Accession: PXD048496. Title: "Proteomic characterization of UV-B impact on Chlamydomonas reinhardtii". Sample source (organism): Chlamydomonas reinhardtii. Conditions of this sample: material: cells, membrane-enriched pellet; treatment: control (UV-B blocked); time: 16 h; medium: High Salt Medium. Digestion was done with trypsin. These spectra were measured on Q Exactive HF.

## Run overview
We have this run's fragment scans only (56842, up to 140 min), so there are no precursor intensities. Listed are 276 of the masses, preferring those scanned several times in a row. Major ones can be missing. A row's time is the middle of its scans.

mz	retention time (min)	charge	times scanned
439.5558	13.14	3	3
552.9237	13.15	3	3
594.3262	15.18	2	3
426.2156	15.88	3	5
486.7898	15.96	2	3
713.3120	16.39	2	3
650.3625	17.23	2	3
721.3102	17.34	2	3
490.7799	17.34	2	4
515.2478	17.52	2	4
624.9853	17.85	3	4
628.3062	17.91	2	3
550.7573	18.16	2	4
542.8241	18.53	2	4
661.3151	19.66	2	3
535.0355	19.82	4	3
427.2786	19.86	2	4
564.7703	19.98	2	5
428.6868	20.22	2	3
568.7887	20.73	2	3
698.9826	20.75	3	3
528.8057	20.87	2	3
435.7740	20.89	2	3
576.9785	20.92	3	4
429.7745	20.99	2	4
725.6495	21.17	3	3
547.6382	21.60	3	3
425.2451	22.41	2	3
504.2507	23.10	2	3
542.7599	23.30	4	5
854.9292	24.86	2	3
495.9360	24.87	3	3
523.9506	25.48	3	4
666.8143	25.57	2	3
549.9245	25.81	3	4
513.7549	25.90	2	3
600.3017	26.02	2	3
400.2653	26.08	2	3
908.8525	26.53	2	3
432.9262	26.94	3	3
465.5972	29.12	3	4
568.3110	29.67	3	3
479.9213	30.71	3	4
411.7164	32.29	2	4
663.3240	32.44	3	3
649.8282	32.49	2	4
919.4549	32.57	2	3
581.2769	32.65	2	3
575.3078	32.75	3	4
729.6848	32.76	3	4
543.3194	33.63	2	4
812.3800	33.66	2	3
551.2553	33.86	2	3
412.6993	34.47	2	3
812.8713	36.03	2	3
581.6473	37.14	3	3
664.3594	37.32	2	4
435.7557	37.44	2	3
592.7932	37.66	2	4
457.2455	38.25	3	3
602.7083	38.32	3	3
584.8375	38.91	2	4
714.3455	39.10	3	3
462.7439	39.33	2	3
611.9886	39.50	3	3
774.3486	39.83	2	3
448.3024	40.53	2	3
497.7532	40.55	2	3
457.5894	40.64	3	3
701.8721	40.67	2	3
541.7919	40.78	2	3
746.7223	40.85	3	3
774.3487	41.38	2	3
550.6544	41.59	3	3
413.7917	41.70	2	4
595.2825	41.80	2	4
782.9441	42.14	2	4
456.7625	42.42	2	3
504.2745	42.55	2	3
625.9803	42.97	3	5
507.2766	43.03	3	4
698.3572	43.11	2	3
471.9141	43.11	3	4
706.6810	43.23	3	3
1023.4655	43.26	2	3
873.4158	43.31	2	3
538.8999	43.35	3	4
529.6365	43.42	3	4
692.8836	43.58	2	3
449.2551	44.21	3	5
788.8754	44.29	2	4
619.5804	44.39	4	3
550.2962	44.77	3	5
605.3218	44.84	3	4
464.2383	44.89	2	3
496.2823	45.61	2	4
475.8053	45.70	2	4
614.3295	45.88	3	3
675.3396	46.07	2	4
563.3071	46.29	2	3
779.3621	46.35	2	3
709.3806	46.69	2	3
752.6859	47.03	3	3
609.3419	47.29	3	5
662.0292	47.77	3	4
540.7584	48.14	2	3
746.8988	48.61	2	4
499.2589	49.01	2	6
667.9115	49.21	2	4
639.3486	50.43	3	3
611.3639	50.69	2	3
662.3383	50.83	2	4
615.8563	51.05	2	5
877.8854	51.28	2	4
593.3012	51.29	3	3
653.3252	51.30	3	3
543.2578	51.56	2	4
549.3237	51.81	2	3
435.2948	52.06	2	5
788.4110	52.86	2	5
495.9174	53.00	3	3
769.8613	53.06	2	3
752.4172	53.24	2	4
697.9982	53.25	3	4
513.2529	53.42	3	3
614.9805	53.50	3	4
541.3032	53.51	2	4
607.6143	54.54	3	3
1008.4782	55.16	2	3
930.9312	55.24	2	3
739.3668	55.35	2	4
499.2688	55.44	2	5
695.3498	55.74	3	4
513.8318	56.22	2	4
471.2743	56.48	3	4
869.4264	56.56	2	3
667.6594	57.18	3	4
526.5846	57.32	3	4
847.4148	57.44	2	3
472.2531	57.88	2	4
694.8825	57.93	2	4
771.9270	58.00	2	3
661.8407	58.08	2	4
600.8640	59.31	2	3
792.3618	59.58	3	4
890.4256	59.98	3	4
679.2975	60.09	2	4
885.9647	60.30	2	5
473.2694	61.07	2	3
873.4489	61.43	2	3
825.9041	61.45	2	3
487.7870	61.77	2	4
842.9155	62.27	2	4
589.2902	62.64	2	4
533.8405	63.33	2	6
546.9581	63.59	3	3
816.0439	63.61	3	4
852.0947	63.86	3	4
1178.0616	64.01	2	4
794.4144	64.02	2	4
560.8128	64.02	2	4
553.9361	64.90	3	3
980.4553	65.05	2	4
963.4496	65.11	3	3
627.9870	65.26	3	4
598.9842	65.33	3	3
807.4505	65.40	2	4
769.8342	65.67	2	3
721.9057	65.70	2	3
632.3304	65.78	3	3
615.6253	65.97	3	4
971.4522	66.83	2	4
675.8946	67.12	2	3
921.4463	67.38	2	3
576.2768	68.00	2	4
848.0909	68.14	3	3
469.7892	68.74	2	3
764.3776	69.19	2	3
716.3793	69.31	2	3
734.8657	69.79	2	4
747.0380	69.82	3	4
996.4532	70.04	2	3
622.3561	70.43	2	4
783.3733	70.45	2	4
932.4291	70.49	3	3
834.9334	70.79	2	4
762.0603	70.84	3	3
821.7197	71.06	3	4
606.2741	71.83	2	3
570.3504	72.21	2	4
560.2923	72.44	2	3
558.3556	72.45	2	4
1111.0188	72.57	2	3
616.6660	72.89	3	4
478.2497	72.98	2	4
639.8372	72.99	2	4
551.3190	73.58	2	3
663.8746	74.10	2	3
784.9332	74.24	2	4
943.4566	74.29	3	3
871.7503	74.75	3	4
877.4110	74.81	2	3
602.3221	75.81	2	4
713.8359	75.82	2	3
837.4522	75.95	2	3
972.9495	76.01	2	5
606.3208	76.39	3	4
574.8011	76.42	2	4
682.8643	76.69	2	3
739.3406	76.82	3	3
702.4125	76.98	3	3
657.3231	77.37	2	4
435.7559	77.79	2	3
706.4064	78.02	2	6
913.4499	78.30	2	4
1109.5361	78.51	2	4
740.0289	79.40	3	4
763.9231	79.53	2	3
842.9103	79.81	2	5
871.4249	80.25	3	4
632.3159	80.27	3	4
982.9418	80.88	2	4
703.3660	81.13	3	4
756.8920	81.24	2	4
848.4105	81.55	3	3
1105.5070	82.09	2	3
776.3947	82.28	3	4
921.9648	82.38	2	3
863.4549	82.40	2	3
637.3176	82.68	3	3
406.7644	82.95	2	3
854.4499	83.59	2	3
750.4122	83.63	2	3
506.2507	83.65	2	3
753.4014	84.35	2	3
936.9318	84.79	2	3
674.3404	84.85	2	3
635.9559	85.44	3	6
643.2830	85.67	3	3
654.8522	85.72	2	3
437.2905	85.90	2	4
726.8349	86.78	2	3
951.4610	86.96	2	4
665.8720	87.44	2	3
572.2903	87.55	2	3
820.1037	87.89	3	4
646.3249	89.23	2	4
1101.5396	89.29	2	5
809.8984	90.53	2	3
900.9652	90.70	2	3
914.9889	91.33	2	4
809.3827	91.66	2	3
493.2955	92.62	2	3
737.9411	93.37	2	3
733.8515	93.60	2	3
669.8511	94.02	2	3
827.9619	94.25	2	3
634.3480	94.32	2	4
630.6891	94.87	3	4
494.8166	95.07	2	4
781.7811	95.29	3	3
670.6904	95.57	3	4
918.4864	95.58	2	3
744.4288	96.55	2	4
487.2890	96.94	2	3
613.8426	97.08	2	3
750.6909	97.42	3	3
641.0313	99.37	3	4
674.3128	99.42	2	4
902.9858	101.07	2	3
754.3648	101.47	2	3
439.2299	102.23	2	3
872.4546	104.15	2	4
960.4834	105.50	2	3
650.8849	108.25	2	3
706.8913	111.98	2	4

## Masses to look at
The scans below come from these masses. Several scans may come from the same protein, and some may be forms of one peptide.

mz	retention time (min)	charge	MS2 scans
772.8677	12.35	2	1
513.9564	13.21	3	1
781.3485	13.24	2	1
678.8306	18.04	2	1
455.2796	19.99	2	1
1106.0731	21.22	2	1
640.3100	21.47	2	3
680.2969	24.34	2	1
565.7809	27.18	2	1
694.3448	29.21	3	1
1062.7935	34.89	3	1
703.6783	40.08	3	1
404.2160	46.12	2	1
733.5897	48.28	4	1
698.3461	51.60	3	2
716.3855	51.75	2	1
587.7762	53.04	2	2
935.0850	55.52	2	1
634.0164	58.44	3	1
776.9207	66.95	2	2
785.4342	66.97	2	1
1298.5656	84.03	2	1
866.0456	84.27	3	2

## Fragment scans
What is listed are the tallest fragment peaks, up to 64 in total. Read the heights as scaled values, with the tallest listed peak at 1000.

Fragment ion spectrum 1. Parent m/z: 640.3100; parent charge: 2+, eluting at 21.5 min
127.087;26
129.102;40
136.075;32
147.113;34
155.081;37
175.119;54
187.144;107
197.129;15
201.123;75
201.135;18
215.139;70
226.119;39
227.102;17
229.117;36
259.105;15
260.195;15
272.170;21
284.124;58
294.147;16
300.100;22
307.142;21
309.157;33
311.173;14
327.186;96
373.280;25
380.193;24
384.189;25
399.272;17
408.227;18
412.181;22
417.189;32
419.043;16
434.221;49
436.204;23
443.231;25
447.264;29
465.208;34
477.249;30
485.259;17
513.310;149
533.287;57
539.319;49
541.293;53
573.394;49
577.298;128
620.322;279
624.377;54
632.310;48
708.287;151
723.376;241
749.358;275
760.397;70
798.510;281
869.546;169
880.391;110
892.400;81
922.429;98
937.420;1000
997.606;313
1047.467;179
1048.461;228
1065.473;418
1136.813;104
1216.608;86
Assigned peaks: y1+ at 175.119, y3+ at 434.221, y4+ at 533.287, y5+ at 620.322, y6+ at 749.358, y7+ at 880.391, y8+ at 937.420, y9+ at 1065.473, b2+ at 215.139, y3-NH3+ at 417.189, y9-H2O+ at 1047.467, y9-NH3+ at 1048.461, b2-H2O+ at 197.129, a2+ at 187.144
Possible peptides:
1. TLQGMESVC(cam)VR [high]
Source protein: T-complex protein 1 subunit delta (CHLRE_05g234639v5, A0A2K3DSK9)

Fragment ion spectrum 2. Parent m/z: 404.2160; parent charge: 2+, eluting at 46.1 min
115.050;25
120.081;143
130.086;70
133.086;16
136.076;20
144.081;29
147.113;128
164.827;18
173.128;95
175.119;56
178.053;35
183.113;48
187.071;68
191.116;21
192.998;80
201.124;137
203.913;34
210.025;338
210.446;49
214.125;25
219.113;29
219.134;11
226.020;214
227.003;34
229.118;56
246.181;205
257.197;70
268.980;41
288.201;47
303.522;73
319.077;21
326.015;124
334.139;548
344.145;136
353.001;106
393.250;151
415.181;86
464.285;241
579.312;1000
Assigned peaks: y1+ at 147.113, y2+ at 246.181, y3+ at 393.250, y4+ at 464.285, y5+ at 579.312, b2+ at 229.118, b3+ at 344.145, b4+ at 415.181, y1-NH3+ at 130.086, a2+ at 201.124, DA internal at 187.071, AF-CO internal at 191.116, AF internal at 219.113, DAF internal at 334.139, immonium F at 120.081
Possible peptides:
1. (fo)-SIDAFVK [fairly high]
Source protein: Cyanobacterial aminoacyl-tRNA synthetase CAAD domain-containing protein (CHLRE_10g433950v5, A8IAW5)

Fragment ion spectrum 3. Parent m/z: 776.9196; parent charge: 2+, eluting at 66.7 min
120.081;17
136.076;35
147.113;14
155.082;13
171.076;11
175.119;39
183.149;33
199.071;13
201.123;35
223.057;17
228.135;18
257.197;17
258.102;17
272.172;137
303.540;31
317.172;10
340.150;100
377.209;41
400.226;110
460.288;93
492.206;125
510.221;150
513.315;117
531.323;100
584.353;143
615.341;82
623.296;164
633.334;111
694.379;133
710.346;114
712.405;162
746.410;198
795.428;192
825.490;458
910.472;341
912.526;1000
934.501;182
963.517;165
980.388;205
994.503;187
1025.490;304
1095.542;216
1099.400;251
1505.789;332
Assigned peaks: y1+ at 175.119, y2+ at 272.172, y3+ at 400.226, y4+ at 513.315, y5+ at 584.353, y6+ at 712.405, y7+ at 825.490, y8+ at 912.526, b3+ at 340.150, b5-H2O+ at 510.221, LS internal at 201.123
Possible peptides:
1. (pyro)-QVESTLSLQALQPR [high]
Source protein: Inner membrane ALBINO3-like protein 2, chloroplastic (ALB3.2, Q8LKI3)
Probable second peptide in the scan: YRVDVLYEGPLDDTYATAIR [z=3] - y4+ at 460.288, y5+ at 531.323, b5+ at 633.334, y9+ at 1025.490, b9+ at 1095.542

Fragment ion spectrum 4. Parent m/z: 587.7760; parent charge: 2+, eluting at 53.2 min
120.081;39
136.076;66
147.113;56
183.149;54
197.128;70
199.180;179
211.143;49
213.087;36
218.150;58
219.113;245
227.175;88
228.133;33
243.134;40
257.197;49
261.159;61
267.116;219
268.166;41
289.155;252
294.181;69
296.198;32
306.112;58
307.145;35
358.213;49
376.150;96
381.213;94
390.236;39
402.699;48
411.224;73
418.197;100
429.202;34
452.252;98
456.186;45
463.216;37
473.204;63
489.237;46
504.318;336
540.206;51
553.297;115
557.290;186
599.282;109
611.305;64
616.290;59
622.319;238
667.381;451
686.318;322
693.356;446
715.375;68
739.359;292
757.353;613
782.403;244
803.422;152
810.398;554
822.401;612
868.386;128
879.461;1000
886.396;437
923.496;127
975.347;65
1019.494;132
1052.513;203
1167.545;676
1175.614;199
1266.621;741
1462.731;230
Assigned peaks: y1+ at 147.113, y2+ at 218.150, y3+ at 381.213, y4+ at 452.252, y5+ at 599.282, y6+ at 686.318, y7+ at 757.353, y8+ at 886.396, b2+ at 289.155, b3+ at 418.197, b4+ at 489.237, y6-CH4SO+ at 622.319, y7-CH4SO+ at 693.356, y8-CH4SO+ at 822.401, y8-H2O+ at 868.386, a2+ at 261.159, ASM(ox) internal at 306.112, immonium F at 120.081, immonium Y at 136.076
Possible peptides:
1. (fo)-FLEASM(ox)AYAK [medium]
Source protein: Uncharacterized protein (CHLRE_07g340200v5, A8ITK6), if the peptide is right

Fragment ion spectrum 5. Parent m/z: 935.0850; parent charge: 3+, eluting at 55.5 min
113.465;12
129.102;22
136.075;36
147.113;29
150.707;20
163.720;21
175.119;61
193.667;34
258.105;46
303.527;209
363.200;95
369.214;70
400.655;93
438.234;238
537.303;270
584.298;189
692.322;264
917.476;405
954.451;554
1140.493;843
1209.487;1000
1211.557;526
Assigned peaks: y1+ at 147.113, y9+ at 954.451, y11+ at 1140.493, b6+ at 692.322, b11+ at 1209.487, y1-H2O+ at 129.102, AAD internal at 258.105, immonium Y at 136.075
Possible peptides:
1. KDDGYISEDEGLGNVAADYC(cam)AIDGAGK [low]
Source protein: Uncharacterized protein (CHLRE_07g340200v5, A8ITK6), if the peptide is right

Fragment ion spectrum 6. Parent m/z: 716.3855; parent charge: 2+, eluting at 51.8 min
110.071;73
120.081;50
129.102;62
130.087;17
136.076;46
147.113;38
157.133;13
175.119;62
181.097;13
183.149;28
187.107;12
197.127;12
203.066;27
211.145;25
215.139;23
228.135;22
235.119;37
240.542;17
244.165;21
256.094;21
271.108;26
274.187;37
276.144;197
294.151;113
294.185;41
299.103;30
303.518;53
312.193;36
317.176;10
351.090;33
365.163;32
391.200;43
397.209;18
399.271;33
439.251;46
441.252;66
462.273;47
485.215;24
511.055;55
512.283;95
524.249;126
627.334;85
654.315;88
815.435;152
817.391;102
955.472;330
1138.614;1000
Assigned peaks: y1+ at 147.113, y2+ at 294.185, y3+ at 441.252, y4+ at 512.283, y10+ at 1138.614, b3+ at 294.151, y1-NH3+ at 130.087, b3-H2O+ at 276.144, a2+ at 129.102, TI-H2O internal at 197.127, SD internal at 203.066, TI internal at 215.139, HP internal at 235.119, PTI internal at 312.193, PTIISD internal at 627.334, immonium H at 110.071, immonium F at 120.081
Possible peptides:
1. GVHPTIISDAFFK [fairly high]
Source protein: T-complex protein 1 subunit delta (CHLRE_05g234639v5, A0A2K3DSK9)

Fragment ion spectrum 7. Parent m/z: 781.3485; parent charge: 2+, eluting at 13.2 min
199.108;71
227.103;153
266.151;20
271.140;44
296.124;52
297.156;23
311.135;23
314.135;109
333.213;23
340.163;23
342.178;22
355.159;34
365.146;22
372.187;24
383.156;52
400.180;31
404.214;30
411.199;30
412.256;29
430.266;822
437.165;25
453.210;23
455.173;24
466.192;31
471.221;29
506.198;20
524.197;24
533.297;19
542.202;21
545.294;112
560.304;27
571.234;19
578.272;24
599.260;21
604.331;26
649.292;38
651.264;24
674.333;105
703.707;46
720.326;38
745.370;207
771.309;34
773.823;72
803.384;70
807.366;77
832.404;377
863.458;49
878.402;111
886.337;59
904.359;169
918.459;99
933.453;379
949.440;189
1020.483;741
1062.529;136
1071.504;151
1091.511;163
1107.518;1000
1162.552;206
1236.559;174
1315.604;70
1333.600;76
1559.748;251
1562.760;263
Assigned peaks: y3+ at 333.213, y4+ at 430.266, y5+ at 545.294, y6+ at 674.333, y7+ at 745.370, y8+ at 832.404, y9+ at 933.453, y10+ at 1020.483, y11+ at 1107.518, y12+ at 1236.559, y13+ at 1333.600, b4+ at 455.173, b5+ at 542.202, y4-H2O+ at 412.256, y13-H2O+ at 1315.604, b4-H2O+ at 437.165, b5-H2O+ at 524.197, EP-CO internal at 199.108, EP internal at 227.103, PES-H2O internal at 296.124, PES internal at 314.135
Possible peptides:
1. (fo)-AEPESSTSAEDPSVK [fairly high]
Source protein: Cyanobacterial aminoacyl-tRNA synthetase CAAD domain-containing protein (CHLRE_10g433950v5, A8IAW5)

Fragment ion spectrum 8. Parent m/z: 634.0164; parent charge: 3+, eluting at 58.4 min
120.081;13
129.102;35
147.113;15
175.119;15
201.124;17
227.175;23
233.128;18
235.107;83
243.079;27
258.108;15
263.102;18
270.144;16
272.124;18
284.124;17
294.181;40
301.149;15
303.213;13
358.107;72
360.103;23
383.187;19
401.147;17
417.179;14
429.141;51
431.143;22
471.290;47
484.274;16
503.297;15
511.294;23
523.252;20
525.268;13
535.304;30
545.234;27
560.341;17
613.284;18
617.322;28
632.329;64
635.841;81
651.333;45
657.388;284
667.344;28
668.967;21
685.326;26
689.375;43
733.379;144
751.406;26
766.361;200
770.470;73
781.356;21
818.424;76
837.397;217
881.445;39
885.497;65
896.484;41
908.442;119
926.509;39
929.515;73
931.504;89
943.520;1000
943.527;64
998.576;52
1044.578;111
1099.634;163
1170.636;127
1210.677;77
Assigned peaks: y1+ at 175.119, y2+ at 303.213, y4+ at 503.297, y5+ at 632.329, y6+ at 733.379, y8+ at 943.520, y10+ at 1170.636, y8-NH3+ at 926.509, b5-H2O+ at 484.274
Possible peptides:
1. ITSSLLDNLPITEAEKR [fairly high]
Source protein: Uncharacterized protein (CHLRE_16g659900v5, A8J8M4)
Probable second peptide in the scan: DFTAQIQTLDIPGEVKK [z=3] - y1+ at 147.113, b2+ at 263.102, y5+ at 560.341, y6+ at 657.388, y7+ at 770.470, y8+ at 885.497, y10+ at 1099.634

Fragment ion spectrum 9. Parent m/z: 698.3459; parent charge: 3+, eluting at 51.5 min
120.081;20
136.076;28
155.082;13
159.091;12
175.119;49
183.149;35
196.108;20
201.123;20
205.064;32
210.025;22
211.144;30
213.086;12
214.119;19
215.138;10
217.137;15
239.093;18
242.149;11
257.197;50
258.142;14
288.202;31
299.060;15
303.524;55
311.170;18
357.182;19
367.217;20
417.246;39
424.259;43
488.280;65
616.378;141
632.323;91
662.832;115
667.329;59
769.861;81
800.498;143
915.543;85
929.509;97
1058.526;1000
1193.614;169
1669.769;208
Assigned peaks: y1+ at 175.119, y2+ at 288.202, y3+ at 417.246, y4+ at 488.280, y5+ at 616.378, y7+ at 800.498, y10+ at 1193.614, y13++ at 769.861, y14+ at 1669.769, b2+ at 214.119, b3+ at 311.170, b4+ at 424.259, b2-H2O+ at 196.108, immonium Y at 136.076
Possible peptides:
1. (fo)-GKPIMTDEDYDALKAELR [fairly high]
2. GK(fo)PIMTDEDYDALKAELR [very low]
These differ only in where the modification sits.
Source protein: Uncharacterized protein (CHLRE_07g340200v5, A8ITK6)

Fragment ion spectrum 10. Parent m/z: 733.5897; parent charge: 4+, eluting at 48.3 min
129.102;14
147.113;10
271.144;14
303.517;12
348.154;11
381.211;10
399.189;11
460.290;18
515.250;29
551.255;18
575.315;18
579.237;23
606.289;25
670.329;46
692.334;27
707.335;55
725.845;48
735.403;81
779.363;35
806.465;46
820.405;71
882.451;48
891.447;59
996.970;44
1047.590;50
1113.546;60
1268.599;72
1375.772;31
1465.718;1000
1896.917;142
Assigned peaks: y1+ at 147.113, y5+ at 460.290, y6+ at 575.315, y12+ at 1268.599, y13++ at 670.329, b5+ at 579.237, b6+ at 692.334, b7+ at 779.363, y1-H2O+ at 129.102
Possible peptides:
1. KDDGYISEDEGLGNVAADYC(cam)AIDGAGKK [fairly high]
Source protein: Uncharacterized protein (CHLRE_07g340200v5, A8ITK6)

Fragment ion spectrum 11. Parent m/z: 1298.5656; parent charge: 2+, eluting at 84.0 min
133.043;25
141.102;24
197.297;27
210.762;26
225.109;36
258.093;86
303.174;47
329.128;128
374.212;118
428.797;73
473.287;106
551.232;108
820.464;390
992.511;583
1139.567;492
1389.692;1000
Assigned peaks: y3+ at 303.174, y4+ at 374.212, y5+ at 473.287, y8+ at 820.464, y10+ at 992.511, y11+ at 1139.567, y13+ at 1389.692, b3+ at 329.128, a2+ at 141.102, immonium C(cam) at 133.043
Possible peptides:
1. APC(cam)PSC(cam)GSENFSYFGDVFTVAGAR [fairly high]
Source protein: Uncharacterized protein (CHLRE_07g340200v5, A8ITK6)

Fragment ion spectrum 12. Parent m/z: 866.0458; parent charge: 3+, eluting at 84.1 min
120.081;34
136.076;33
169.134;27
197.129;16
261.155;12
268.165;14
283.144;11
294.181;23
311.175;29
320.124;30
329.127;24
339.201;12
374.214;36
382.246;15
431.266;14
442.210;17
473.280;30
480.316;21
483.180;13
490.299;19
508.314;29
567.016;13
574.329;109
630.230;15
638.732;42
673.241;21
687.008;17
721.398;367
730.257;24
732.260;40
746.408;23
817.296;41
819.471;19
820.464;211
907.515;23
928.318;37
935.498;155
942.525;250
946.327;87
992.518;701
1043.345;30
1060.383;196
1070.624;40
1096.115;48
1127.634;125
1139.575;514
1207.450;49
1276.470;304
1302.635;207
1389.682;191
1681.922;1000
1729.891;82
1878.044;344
The same neutral mass as scan 11, in a different charge state and at about the same time. Shared peaks include scan 11's b3+, y4+, y5+, y8+, y10+, y11+ and y13+.
Assigned peaks: y4+ at 374.214, y5+ at 473.280, y6+ at 574.329, y7+ at 721.398, y8+ at 820.464, y9+ at 935.498, y10+ at 992.518, y11+ at 1139.575, y12+ at 1302.635, y13+ at 1389.682, b3+ at 329.127, b6+ at 673.241, b7+ at 730.257, b8+ at 817.296, b9+ at 946.327, b10+ at 1060.383, b11+ at 1207.450, b9-H2O+ at 928.318, b10-NH3+ at 1043.345, b12-H2O+ at 1276.470, FGD internal at 320.124, immonium F at 120.081, immonium Y at 136.076
Possible peptides:
1. APC(cam)PSC(cam)GSENFSYFGDVFTVAGAR [high]
Source protein: Uncharacterized protein (CHLRE_07g340200v5, A8ITK6)
Probable second peptide in the scan: AAAPVPTLPVPSWALGKPVSLDAVNK [z=3] - y2+ at 261.155, y9+ at 942.525, y10+ at 1070.624, y11+ at 1127.634, y16+ at 1681.922, y18+ at 1878.044

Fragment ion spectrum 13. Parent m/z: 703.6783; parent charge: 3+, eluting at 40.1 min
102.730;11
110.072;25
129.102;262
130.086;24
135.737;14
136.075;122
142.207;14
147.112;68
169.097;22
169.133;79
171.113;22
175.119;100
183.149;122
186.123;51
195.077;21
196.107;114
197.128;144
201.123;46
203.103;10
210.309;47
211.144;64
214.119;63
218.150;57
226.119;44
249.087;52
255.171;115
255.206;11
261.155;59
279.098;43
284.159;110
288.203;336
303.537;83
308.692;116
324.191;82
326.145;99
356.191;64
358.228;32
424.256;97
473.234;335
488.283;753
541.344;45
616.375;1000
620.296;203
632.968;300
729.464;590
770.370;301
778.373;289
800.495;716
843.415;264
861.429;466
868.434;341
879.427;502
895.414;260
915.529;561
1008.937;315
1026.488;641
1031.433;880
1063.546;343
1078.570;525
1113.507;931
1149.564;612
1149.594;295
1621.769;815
Against scan 9, the neutral mass is about 16.00 Da heavier. The peaks in common include scan 9's b2+, b4+, y1+, y2+, y4+, y5+ and y7+.
Assigned peaks: y1+ at 175.119, y2+ at 288.203, y4+ at 488.283, y5+ at 616.375, y5++ at 308.692, y6+ at 729.464, y7+ at 800.495, y8+ at 915.529, b2+ at 214.119, b4+ at 424.256, b9+ at 1031.433, y14-CH4SO+ at 1621.769, b2-H2O+ at 196.107, a2+ at 186.123, PI-CO internal at 183.149, PI internal at 211.144, DY internal at 279.098, immonium Y at 136.075
Possible peptides:
1. (fo)-GKPIM(ox)TDEDYDALKAELR [fairly high]
Source protein: Uncharacterized protein (CHLRE_07g340200v5, A8ITK6)

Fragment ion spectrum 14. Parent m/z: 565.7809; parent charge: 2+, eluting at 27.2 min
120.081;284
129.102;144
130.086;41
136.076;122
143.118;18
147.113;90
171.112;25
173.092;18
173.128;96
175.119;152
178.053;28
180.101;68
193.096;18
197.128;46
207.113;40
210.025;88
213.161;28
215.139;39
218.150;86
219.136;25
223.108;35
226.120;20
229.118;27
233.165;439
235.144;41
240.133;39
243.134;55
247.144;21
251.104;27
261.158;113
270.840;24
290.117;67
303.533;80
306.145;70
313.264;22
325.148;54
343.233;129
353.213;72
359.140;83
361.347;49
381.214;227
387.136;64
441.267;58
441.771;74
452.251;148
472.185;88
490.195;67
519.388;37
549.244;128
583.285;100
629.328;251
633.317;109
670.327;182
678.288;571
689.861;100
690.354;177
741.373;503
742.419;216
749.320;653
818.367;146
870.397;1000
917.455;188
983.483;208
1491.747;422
Assigned peaks: y1+ at 147.113, y2+ at 218.150, y3+ at 381.214, y4+ at 452.251, y5+ at 583.285, y6+ at 670.327, y7+ at 741.373, y8+ at 870.397, y9+ at 983.483, b2+ at 261.158, y1-H2O+ at 129.102, y1-NH3+ at 130.086, a2+ at 233.165, LE-CO internal at 215.139, LE internal at 243.134, ASM internal at 290.117, AYA internal at 306.145, immonium F at 120.081, immonium Y at 136.076
Possible peptides:
1. FLEASMAYAK [high]
Source protein: Uncharacterized protein (CHLRE_07g340200v5, A8ITK6)

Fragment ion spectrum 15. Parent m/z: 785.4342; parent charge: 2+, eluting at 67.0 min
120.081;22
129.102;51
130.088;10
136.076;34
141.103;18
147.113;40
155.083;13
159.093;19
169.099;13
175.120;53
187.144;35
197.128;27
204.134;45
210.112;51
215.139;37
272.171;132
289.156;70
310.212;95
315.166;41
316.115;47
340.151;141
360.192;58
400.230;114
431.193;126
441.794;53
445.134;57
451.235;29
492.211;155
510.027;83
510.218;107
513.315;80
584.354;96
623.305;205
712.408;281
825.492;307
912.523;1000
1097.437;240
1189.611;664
Relative to scan 3, this peptide measures about 17.03 Da heavier. Shared peaks include scan 3's y1+, y2+, y3+, y4+, y5+, y6+, y7+ and y8+.
Assigned peaks: y1+ at 175.120, y2+ at 272.171, y3+ at 400.230, y4+ at 513.315, y5+ at 584.354, y6+ at 712.408, y7+ at 825.492, y8+ at 912.523, b3-NH3+ at 340.151, TL-CO internal at 187.144, TL-H2O internal at 197.128, TL internal at 215.139
Possible peptides:
1. QVESTLSLQALQPR [high]
Source protein: Inner membrane ALBINO3-like protein 2, chloroplastic (ALB3.2, Q8LKI3)

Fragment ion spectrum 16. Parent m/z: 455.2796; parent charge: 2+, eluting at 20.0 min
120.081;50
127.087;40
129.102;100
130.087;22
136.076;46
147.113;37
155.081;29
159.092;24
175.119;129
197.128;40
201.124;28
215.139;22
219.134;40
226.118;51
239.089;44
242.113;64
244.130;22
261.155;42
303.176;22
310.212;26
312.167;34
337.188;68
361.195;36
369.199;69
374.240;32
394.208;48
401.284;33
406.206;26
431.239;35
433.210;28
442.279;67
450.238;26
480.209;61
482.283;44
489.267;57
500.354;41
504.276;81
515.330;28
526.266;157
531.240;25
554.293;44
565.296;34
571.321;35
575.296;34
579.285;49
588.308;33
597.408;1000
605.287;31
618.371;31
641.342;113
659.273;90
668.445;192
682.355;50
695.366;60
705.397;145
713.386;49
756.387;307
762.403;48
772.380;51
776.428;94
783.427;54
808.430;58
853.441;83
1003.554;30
Assigned peaks: y1+ at 175.119, y3+ at 401.284, y4+ at 500.354, y5+ at 597.408, y6+ at 668.445, b3+ at 242.113, GPA internal at 226.118, PVL internal at 310.212
Possible peptides:
1. SGPAPVLIR [high]
Source protein: Hydroxyproline O-arabinosyltransferase-like domain-containing protein (CHLRE_12g531450v5, A8IVX4)

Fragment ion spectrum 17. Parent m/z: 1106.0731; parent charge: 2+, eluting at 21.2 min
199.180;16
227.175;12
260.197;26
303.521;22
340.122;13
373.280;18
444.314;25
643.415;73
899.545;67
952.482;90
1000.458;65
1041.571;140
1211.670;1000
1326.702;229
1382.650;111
Assigned peaks: y2+ at 260.197, y3+ at 373.280, y4+ at 444.314, y6+ at 643.415, y8+ at 899.545, y11+ at 1211.670, y12+ at 1326.702, b2+ at 227.175, b9+ at 1000.458, a2+ at 199.180
Possible peptides:
1. IISSQNNQDPSQQQAQAILK [fairly high]
Source protein: Inner membrane ALBINO3-like protein 2, chloroplastic (ALB3.2, Q8LKI3)

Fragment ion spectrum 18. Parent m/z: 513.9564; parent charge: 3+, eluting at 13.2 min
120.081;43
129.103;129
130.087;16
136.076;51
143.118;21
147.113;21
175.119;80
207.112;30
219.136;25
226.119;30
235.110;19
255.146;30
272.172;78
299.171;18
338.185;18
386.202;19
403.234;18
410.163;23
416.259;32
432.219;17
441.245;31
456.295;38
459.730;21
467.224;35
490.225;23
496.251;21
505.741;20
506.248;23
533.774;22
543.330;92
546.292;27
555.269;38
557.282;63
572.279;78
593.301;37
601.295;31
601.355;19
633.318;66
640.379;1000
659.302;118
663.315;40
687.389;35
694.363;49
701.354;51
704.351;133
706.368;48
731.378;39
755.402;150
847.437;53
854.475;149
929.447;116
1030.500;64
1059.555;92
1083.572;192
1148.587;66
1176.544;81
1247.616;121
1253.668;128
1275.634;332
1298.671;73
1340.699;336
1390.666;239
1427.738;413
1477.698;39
Assigned peaks: y1+ at 175.119, y2+ at 272.172, y4+ at 456.295, y5+ at 543.330, y6+ at 640.379, y7+ at 755.402, y8+ at 854.475, y12+ at 1298.671, y2-NH3+ at 255.146
Possible peptides:
1. KLSDNKVDPSAIPR [high]
Source protein: Hydroxyproline O-arabinosyltransferase-like domain-containing protein (CHLRE_12g531450v5, A8IVX4)

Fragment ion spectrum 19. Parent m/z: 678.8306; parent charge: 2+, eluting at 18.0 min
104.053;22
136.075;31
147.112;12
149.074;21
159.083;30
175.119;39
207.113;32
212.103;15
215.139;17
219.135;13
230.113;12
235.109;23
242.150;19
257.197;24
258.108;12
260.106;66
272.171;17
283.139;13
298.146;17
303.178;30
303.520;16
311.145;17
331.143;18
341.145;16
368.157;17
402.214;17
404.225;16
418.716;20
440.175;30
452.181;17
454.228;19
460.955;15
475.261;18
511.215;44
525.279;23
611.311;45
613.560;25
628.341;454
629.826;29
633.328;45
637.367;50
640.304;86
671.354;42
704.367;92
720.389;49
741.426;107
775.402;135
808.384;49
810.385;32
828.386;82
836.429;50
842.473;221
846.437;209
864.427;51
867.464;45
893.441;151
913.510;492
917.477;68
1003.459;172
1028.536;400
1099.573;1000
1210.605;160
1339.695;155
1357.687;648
Assigned peaks: y1+ at 175.119, y4+ at 404.225, y5+ at 475.261, y7+ at 633.328, y8+ at 704.367, y9+ at 775.402, y10+ at 846.437, y11+ at 917.477, b4+ at 440.175, b5+ at 511.215
Possible peptides:
1. (pyro)-QAEQAAAASAAAASR [fairly high]
Source protein: Uncharacterized protein (CHLRE_15g634600v5, A0A2K3CWC1)

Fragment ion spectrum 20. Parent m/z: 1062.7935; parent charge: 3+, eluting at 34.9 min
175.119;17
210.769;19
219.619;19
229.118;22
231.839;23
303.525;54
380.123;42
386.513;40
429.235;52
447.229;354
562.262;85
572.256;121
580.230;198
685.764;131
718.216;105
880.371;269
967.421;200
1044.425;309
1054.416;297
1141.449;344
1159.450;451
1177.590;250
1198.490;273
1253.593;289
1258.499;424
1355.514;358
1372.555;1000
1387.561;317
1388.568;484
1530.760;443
Assigned peaks: y1+ at 175.119, y5+ at 447.229, y6+ at 562.262, y10+ at 880.371, y11+ at 967.421, y14+ at 1198.490, y16+ at 1372.555, b9+ at 1044.425, b10+ at 1159.450, b10++ at 580.230, b11+ at 1258.499, b12+ at 1387.561, y16-NH3+ at 1355.514, b12-NH3++ at 685.764, EV internal at 229.118, b12+ M+1 at 1388.568
Possible peptides:
1. RNDDGEEVEDVEVEVVSSGSSSSSGSN(deam)GASGR selected as M+1 [fairly high]
Source protein: Inner membrane ALBINO3-like protein 2, chloroplastic (ALB3.2, Q8LKI3)

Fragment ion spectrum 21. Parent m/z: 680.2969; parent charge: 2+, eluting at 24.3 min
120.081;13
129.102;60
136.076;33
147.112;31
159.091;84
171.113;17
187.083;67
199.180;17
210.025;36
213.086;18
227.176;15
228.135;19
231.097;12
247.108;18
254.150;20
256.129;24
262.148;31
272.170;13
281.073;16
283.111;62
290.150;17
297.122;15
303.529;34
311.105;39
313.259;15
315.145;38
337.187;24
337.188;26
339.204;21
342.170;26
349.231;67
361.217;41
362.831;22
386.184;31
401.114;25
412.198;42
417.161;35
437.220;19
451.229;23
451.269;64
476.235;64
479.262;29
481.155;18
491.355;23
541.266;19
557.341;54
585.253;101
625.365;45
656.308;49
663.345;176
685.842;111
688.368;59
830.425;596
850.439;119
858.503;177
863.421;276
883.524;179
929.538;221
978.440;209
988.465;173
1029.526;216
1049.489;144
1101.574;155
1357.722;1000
Assigned peaks: y3+ at 451.269, y5+ at 663.345, y7+ at 863.421, y8+ at 978.440, y9+ at 1049.489, b2+ at 311.105, b2-CH4SO+ at 247.108, a2+ at 283.111, immonium Y at 136.076
Possible peptides:
1. M(ox)YADAEPDYLR [high]
Source protein: Uncharacterized protein (CHLRE_07g340200v5, A8ITK6)
Probable second peptide in the scan: AAWGAAPASVDDVK [z=2] - y1+ at 147.112, b4+ at 386.184, y4+ at 476.235, y8+ at 830.425, y11+ at 1029.526

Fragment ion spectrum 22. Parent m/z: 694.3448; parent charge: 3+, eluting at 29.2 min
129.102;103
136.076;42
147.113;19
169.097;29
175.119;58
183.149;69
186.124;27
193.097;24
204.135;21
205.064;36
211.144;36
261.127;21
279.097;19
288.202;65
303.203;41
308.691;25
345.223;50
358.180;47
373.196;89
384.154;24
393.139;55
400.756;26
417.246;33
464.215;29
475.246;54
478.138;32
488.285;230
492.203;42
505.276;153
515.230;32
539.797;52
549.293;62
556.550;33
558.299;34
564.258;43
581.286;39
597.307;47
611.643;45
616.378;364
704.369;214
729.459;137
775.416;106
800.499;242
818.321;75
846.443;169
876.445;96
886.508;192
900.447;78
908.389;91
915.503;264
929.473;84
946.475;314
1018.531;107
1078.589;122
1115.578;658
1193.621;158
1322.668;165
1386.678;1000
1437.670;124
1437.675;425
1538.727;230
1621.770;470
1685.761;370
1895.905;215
Against scan 13, this peptide measures about 28.00 Da lighter. Recurring here: scan 13's y1+, y2+, y4+, y5+, y5++, y6+ and y7+. Shifted by that mass: that scan's b2+ to 186.124.
Assigned peaks: y1+ at 175.119, y2+ at 288.202, y3+ at 417.246, y4+ at 488.285, y5+ at 616.378, y5++ at 308.691, y6+ at 729.459, y7+ at 800.499, y7++ at 400.756, y9+ at 1078.589, y9++ at 539.797, y10+ at 1193.621, y10++ at 597.307, y11+ at 1322.668, y12+ at 1437.675, y13+ at 1538.727, y14+ at 1685.761, y16+ at 1895.905, b2+ at 186.124, y14-CH4SO+ at 1621.770, b2-NH3+ at 169.097, PIM(ox) internal at 358.180, immonium Y at 136.076
Possible peptides:
1. GKPIM(ox)TDEDYDALKAELR [high]
Source protein: Uncharacterized protein (CHLRE_07g340200v5, A8ITK6)

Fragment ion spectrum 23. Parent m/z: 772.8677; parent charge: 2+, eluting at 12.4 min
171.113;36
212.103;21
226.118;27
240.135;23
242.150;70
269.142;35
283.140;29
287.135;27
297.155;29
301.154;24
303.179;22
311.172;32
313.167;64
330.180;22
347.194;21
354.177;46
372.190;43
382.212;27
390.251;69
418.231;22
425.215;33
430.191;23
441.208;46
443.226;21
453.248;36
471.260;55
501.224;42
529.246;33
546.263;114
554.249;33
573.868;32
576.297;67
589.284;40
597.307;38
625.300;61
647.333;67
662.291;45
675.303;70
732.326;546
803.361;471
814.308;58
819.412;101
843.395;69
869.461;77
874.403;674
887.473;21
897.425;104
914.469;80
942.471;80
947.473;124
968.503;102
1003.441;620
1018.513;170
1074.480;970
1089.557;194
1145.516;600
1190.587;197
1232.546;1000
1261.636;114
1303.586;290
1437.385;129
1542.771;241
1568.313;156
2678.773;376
Assigned peaks: y3+ at 303.179, y6+ at 546.263, y7+ at 675.303, y8+ at 732.326, y9+ at 803.361, y10+ at 874.403, y11+ at 1003.441, y12+ at 1074.480, y13+ at 1145.516, y14+ at 1232.546, y15+ at 1303.586, b2+ at 171.113, b3+ at 242.150, b6+ at 471.260, b5-H2O+ at 382.212, b6-H2O+ at 453.248
Possible peptides:
1. VAAASAAEAAGEGGEAGR [high]
Source protein: Uncharacterized protein (CHLRE_15g634600v5, A0A2K3CWC1)

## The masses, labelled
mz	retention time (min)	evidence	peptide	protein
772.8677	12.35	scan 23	VAAASAAEAAGEGGEAGR	Uncharacterized protein (A0A2K3CWC1)
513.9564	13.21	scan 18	KLSDNKVDPSAIPR	Hydroxyproline O-arabinosyltransferase-like domain-containing protein (A8IVX4)
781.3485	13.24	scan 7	(fo)-AEPESSTSAEDPSVK	Cyanobacterial aminoacyl-tRNA synthetase CAAD domain-containing protein (A8IAW5)
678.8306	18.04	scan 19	(pyro)-QAEQAAAASAAAASR	Uncharacterized protein (A0A2K3CWC1)
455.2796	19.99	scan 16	SGPAPVLIR	Hydroxyproline O-arabinosyltransferase-like domain-containing protein (A8IVX4)
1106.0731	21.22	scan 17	IISSQNNQDPSQQQAQAILK	ALB3.2
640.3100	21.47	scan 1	TLQGMESVC(cam)VR	T-complex protein 1 subunit delta (A0A2K3DSK9)
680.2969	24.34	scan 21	M(ox)YADAEPDYLR	Uncharacterized protein (A8ITK6)
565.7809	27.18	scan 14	FLEASMAYAK	Uncharacterized protein (A8ITK6)
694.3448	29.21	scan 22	GKPIM(ox)TDEDYDALKAELR	Uncharacterized protein (A8ITK6)
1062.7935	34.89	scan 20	RNDDGEEVEDVEVEVVSSGSSSSSGSN(deam)GASGR selected as M+1	ALB3.2
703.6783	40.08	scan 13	(fo)-GKPIM(ox)TDEDYDALKAELR	Uncharacterized protein (A8ITK6)
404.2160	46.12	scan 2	(fo)-SIDAFVK	Cyanobacterial aminoacyl-tRNA synthetase CAAD domain-containing protein (A8IAW5)
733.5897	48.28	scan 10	KDDGYISEDEGLGNVAADYC(cam)AIDGAGKK	Uncharacterized protein (A8ITK6)
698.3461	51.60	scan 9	(fo)-GKPIMTDEDYDALKAELR (site uncertain)	Uncharacterized protein (A8ITK6)
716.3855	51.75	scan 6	GVHPTIISDAFFK	T-complex protein 1 subunit delta (A0A2K3DSK9)
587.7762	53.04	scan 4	(fo)-FLEASM(ox)AYAK (uncertain)	Uncharacterized protein (A8ITK6), if the peptide is right
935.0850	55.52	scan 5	KDDGYISEDEGLGNVAADYC(cam)AIDGAGK (uncertain)	Uncharacterized protein (A8ITK6), if the peptide is right
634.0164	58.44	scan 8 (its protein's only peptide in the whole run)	ITSSLLDNLPITEAEKR	Uncharacterized protein (A8J8M4) (rests on one peptide)
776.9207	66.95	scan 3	(pyro)-QVESTLSLQALQPR	ALB3.2
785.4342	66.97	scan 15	QVESTLSLQALQPR	ALB3.2
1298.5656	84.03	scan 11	APC(cam)PSC(cam)GSENFSYFGDVFTVAGAR	Uncharacterized protein (A8ITK6)
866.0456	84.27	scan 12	APC(cam)PSC(cam)GSENFSYFGDVFTVAGAR	Uncharacterized protein (A8ITK6)

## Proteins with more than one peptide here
- Scans 1 and 6: 2 peptides of T-complex protein 1 subunit delta (CHLRE_05g234639v5, A0A2K3DSK9). These scans cover residues 113-125 and 429-439 of its 526 residues.
- Scans 2 and 7: 2 peptides of Cyanobacterial aminoacyl-tRNA synthetase CAAD domain-containing protein (CHLRE_10g433950v5, A8IAW5). These scans cover residues 39-53 and 139-145 of its 151 residues.
- Scans 3, 15, 17 and 20: 3 peptides of Inner membrane ALBINO3-like protein 2, chloroplastic (ALB3.2, Q8LKI3). These scans cover residues 123-136, 254-273 and 355-386 of its 422 residues.
- Scans 9, 10, 11, 12, 13, 14, 21 and 22: 5 peptides of Uncharacterized protein (CHLRE_07g340200v5, A8ITK6). These scans cover residues 44-71, 127-154, 174-184 and 254-277 of its 333 residues. Scans 4 and 5 may belong here too.
- Scans 16 and 18: 2 peptides of Hydroxyproline O-arabinosyltransferase-like domain-containing protein (CHLRE_12g531450v5, A8IVX4). These scans cover residues 228-250 of its 409 residues.
- Scans 19 and 23: 2 peptides of Uncharacterized protein (CHLRE_15g634600v5, A0A2K3CWC1). These scans cover residues 785-802 and 1080-1094 of its 2719 residues.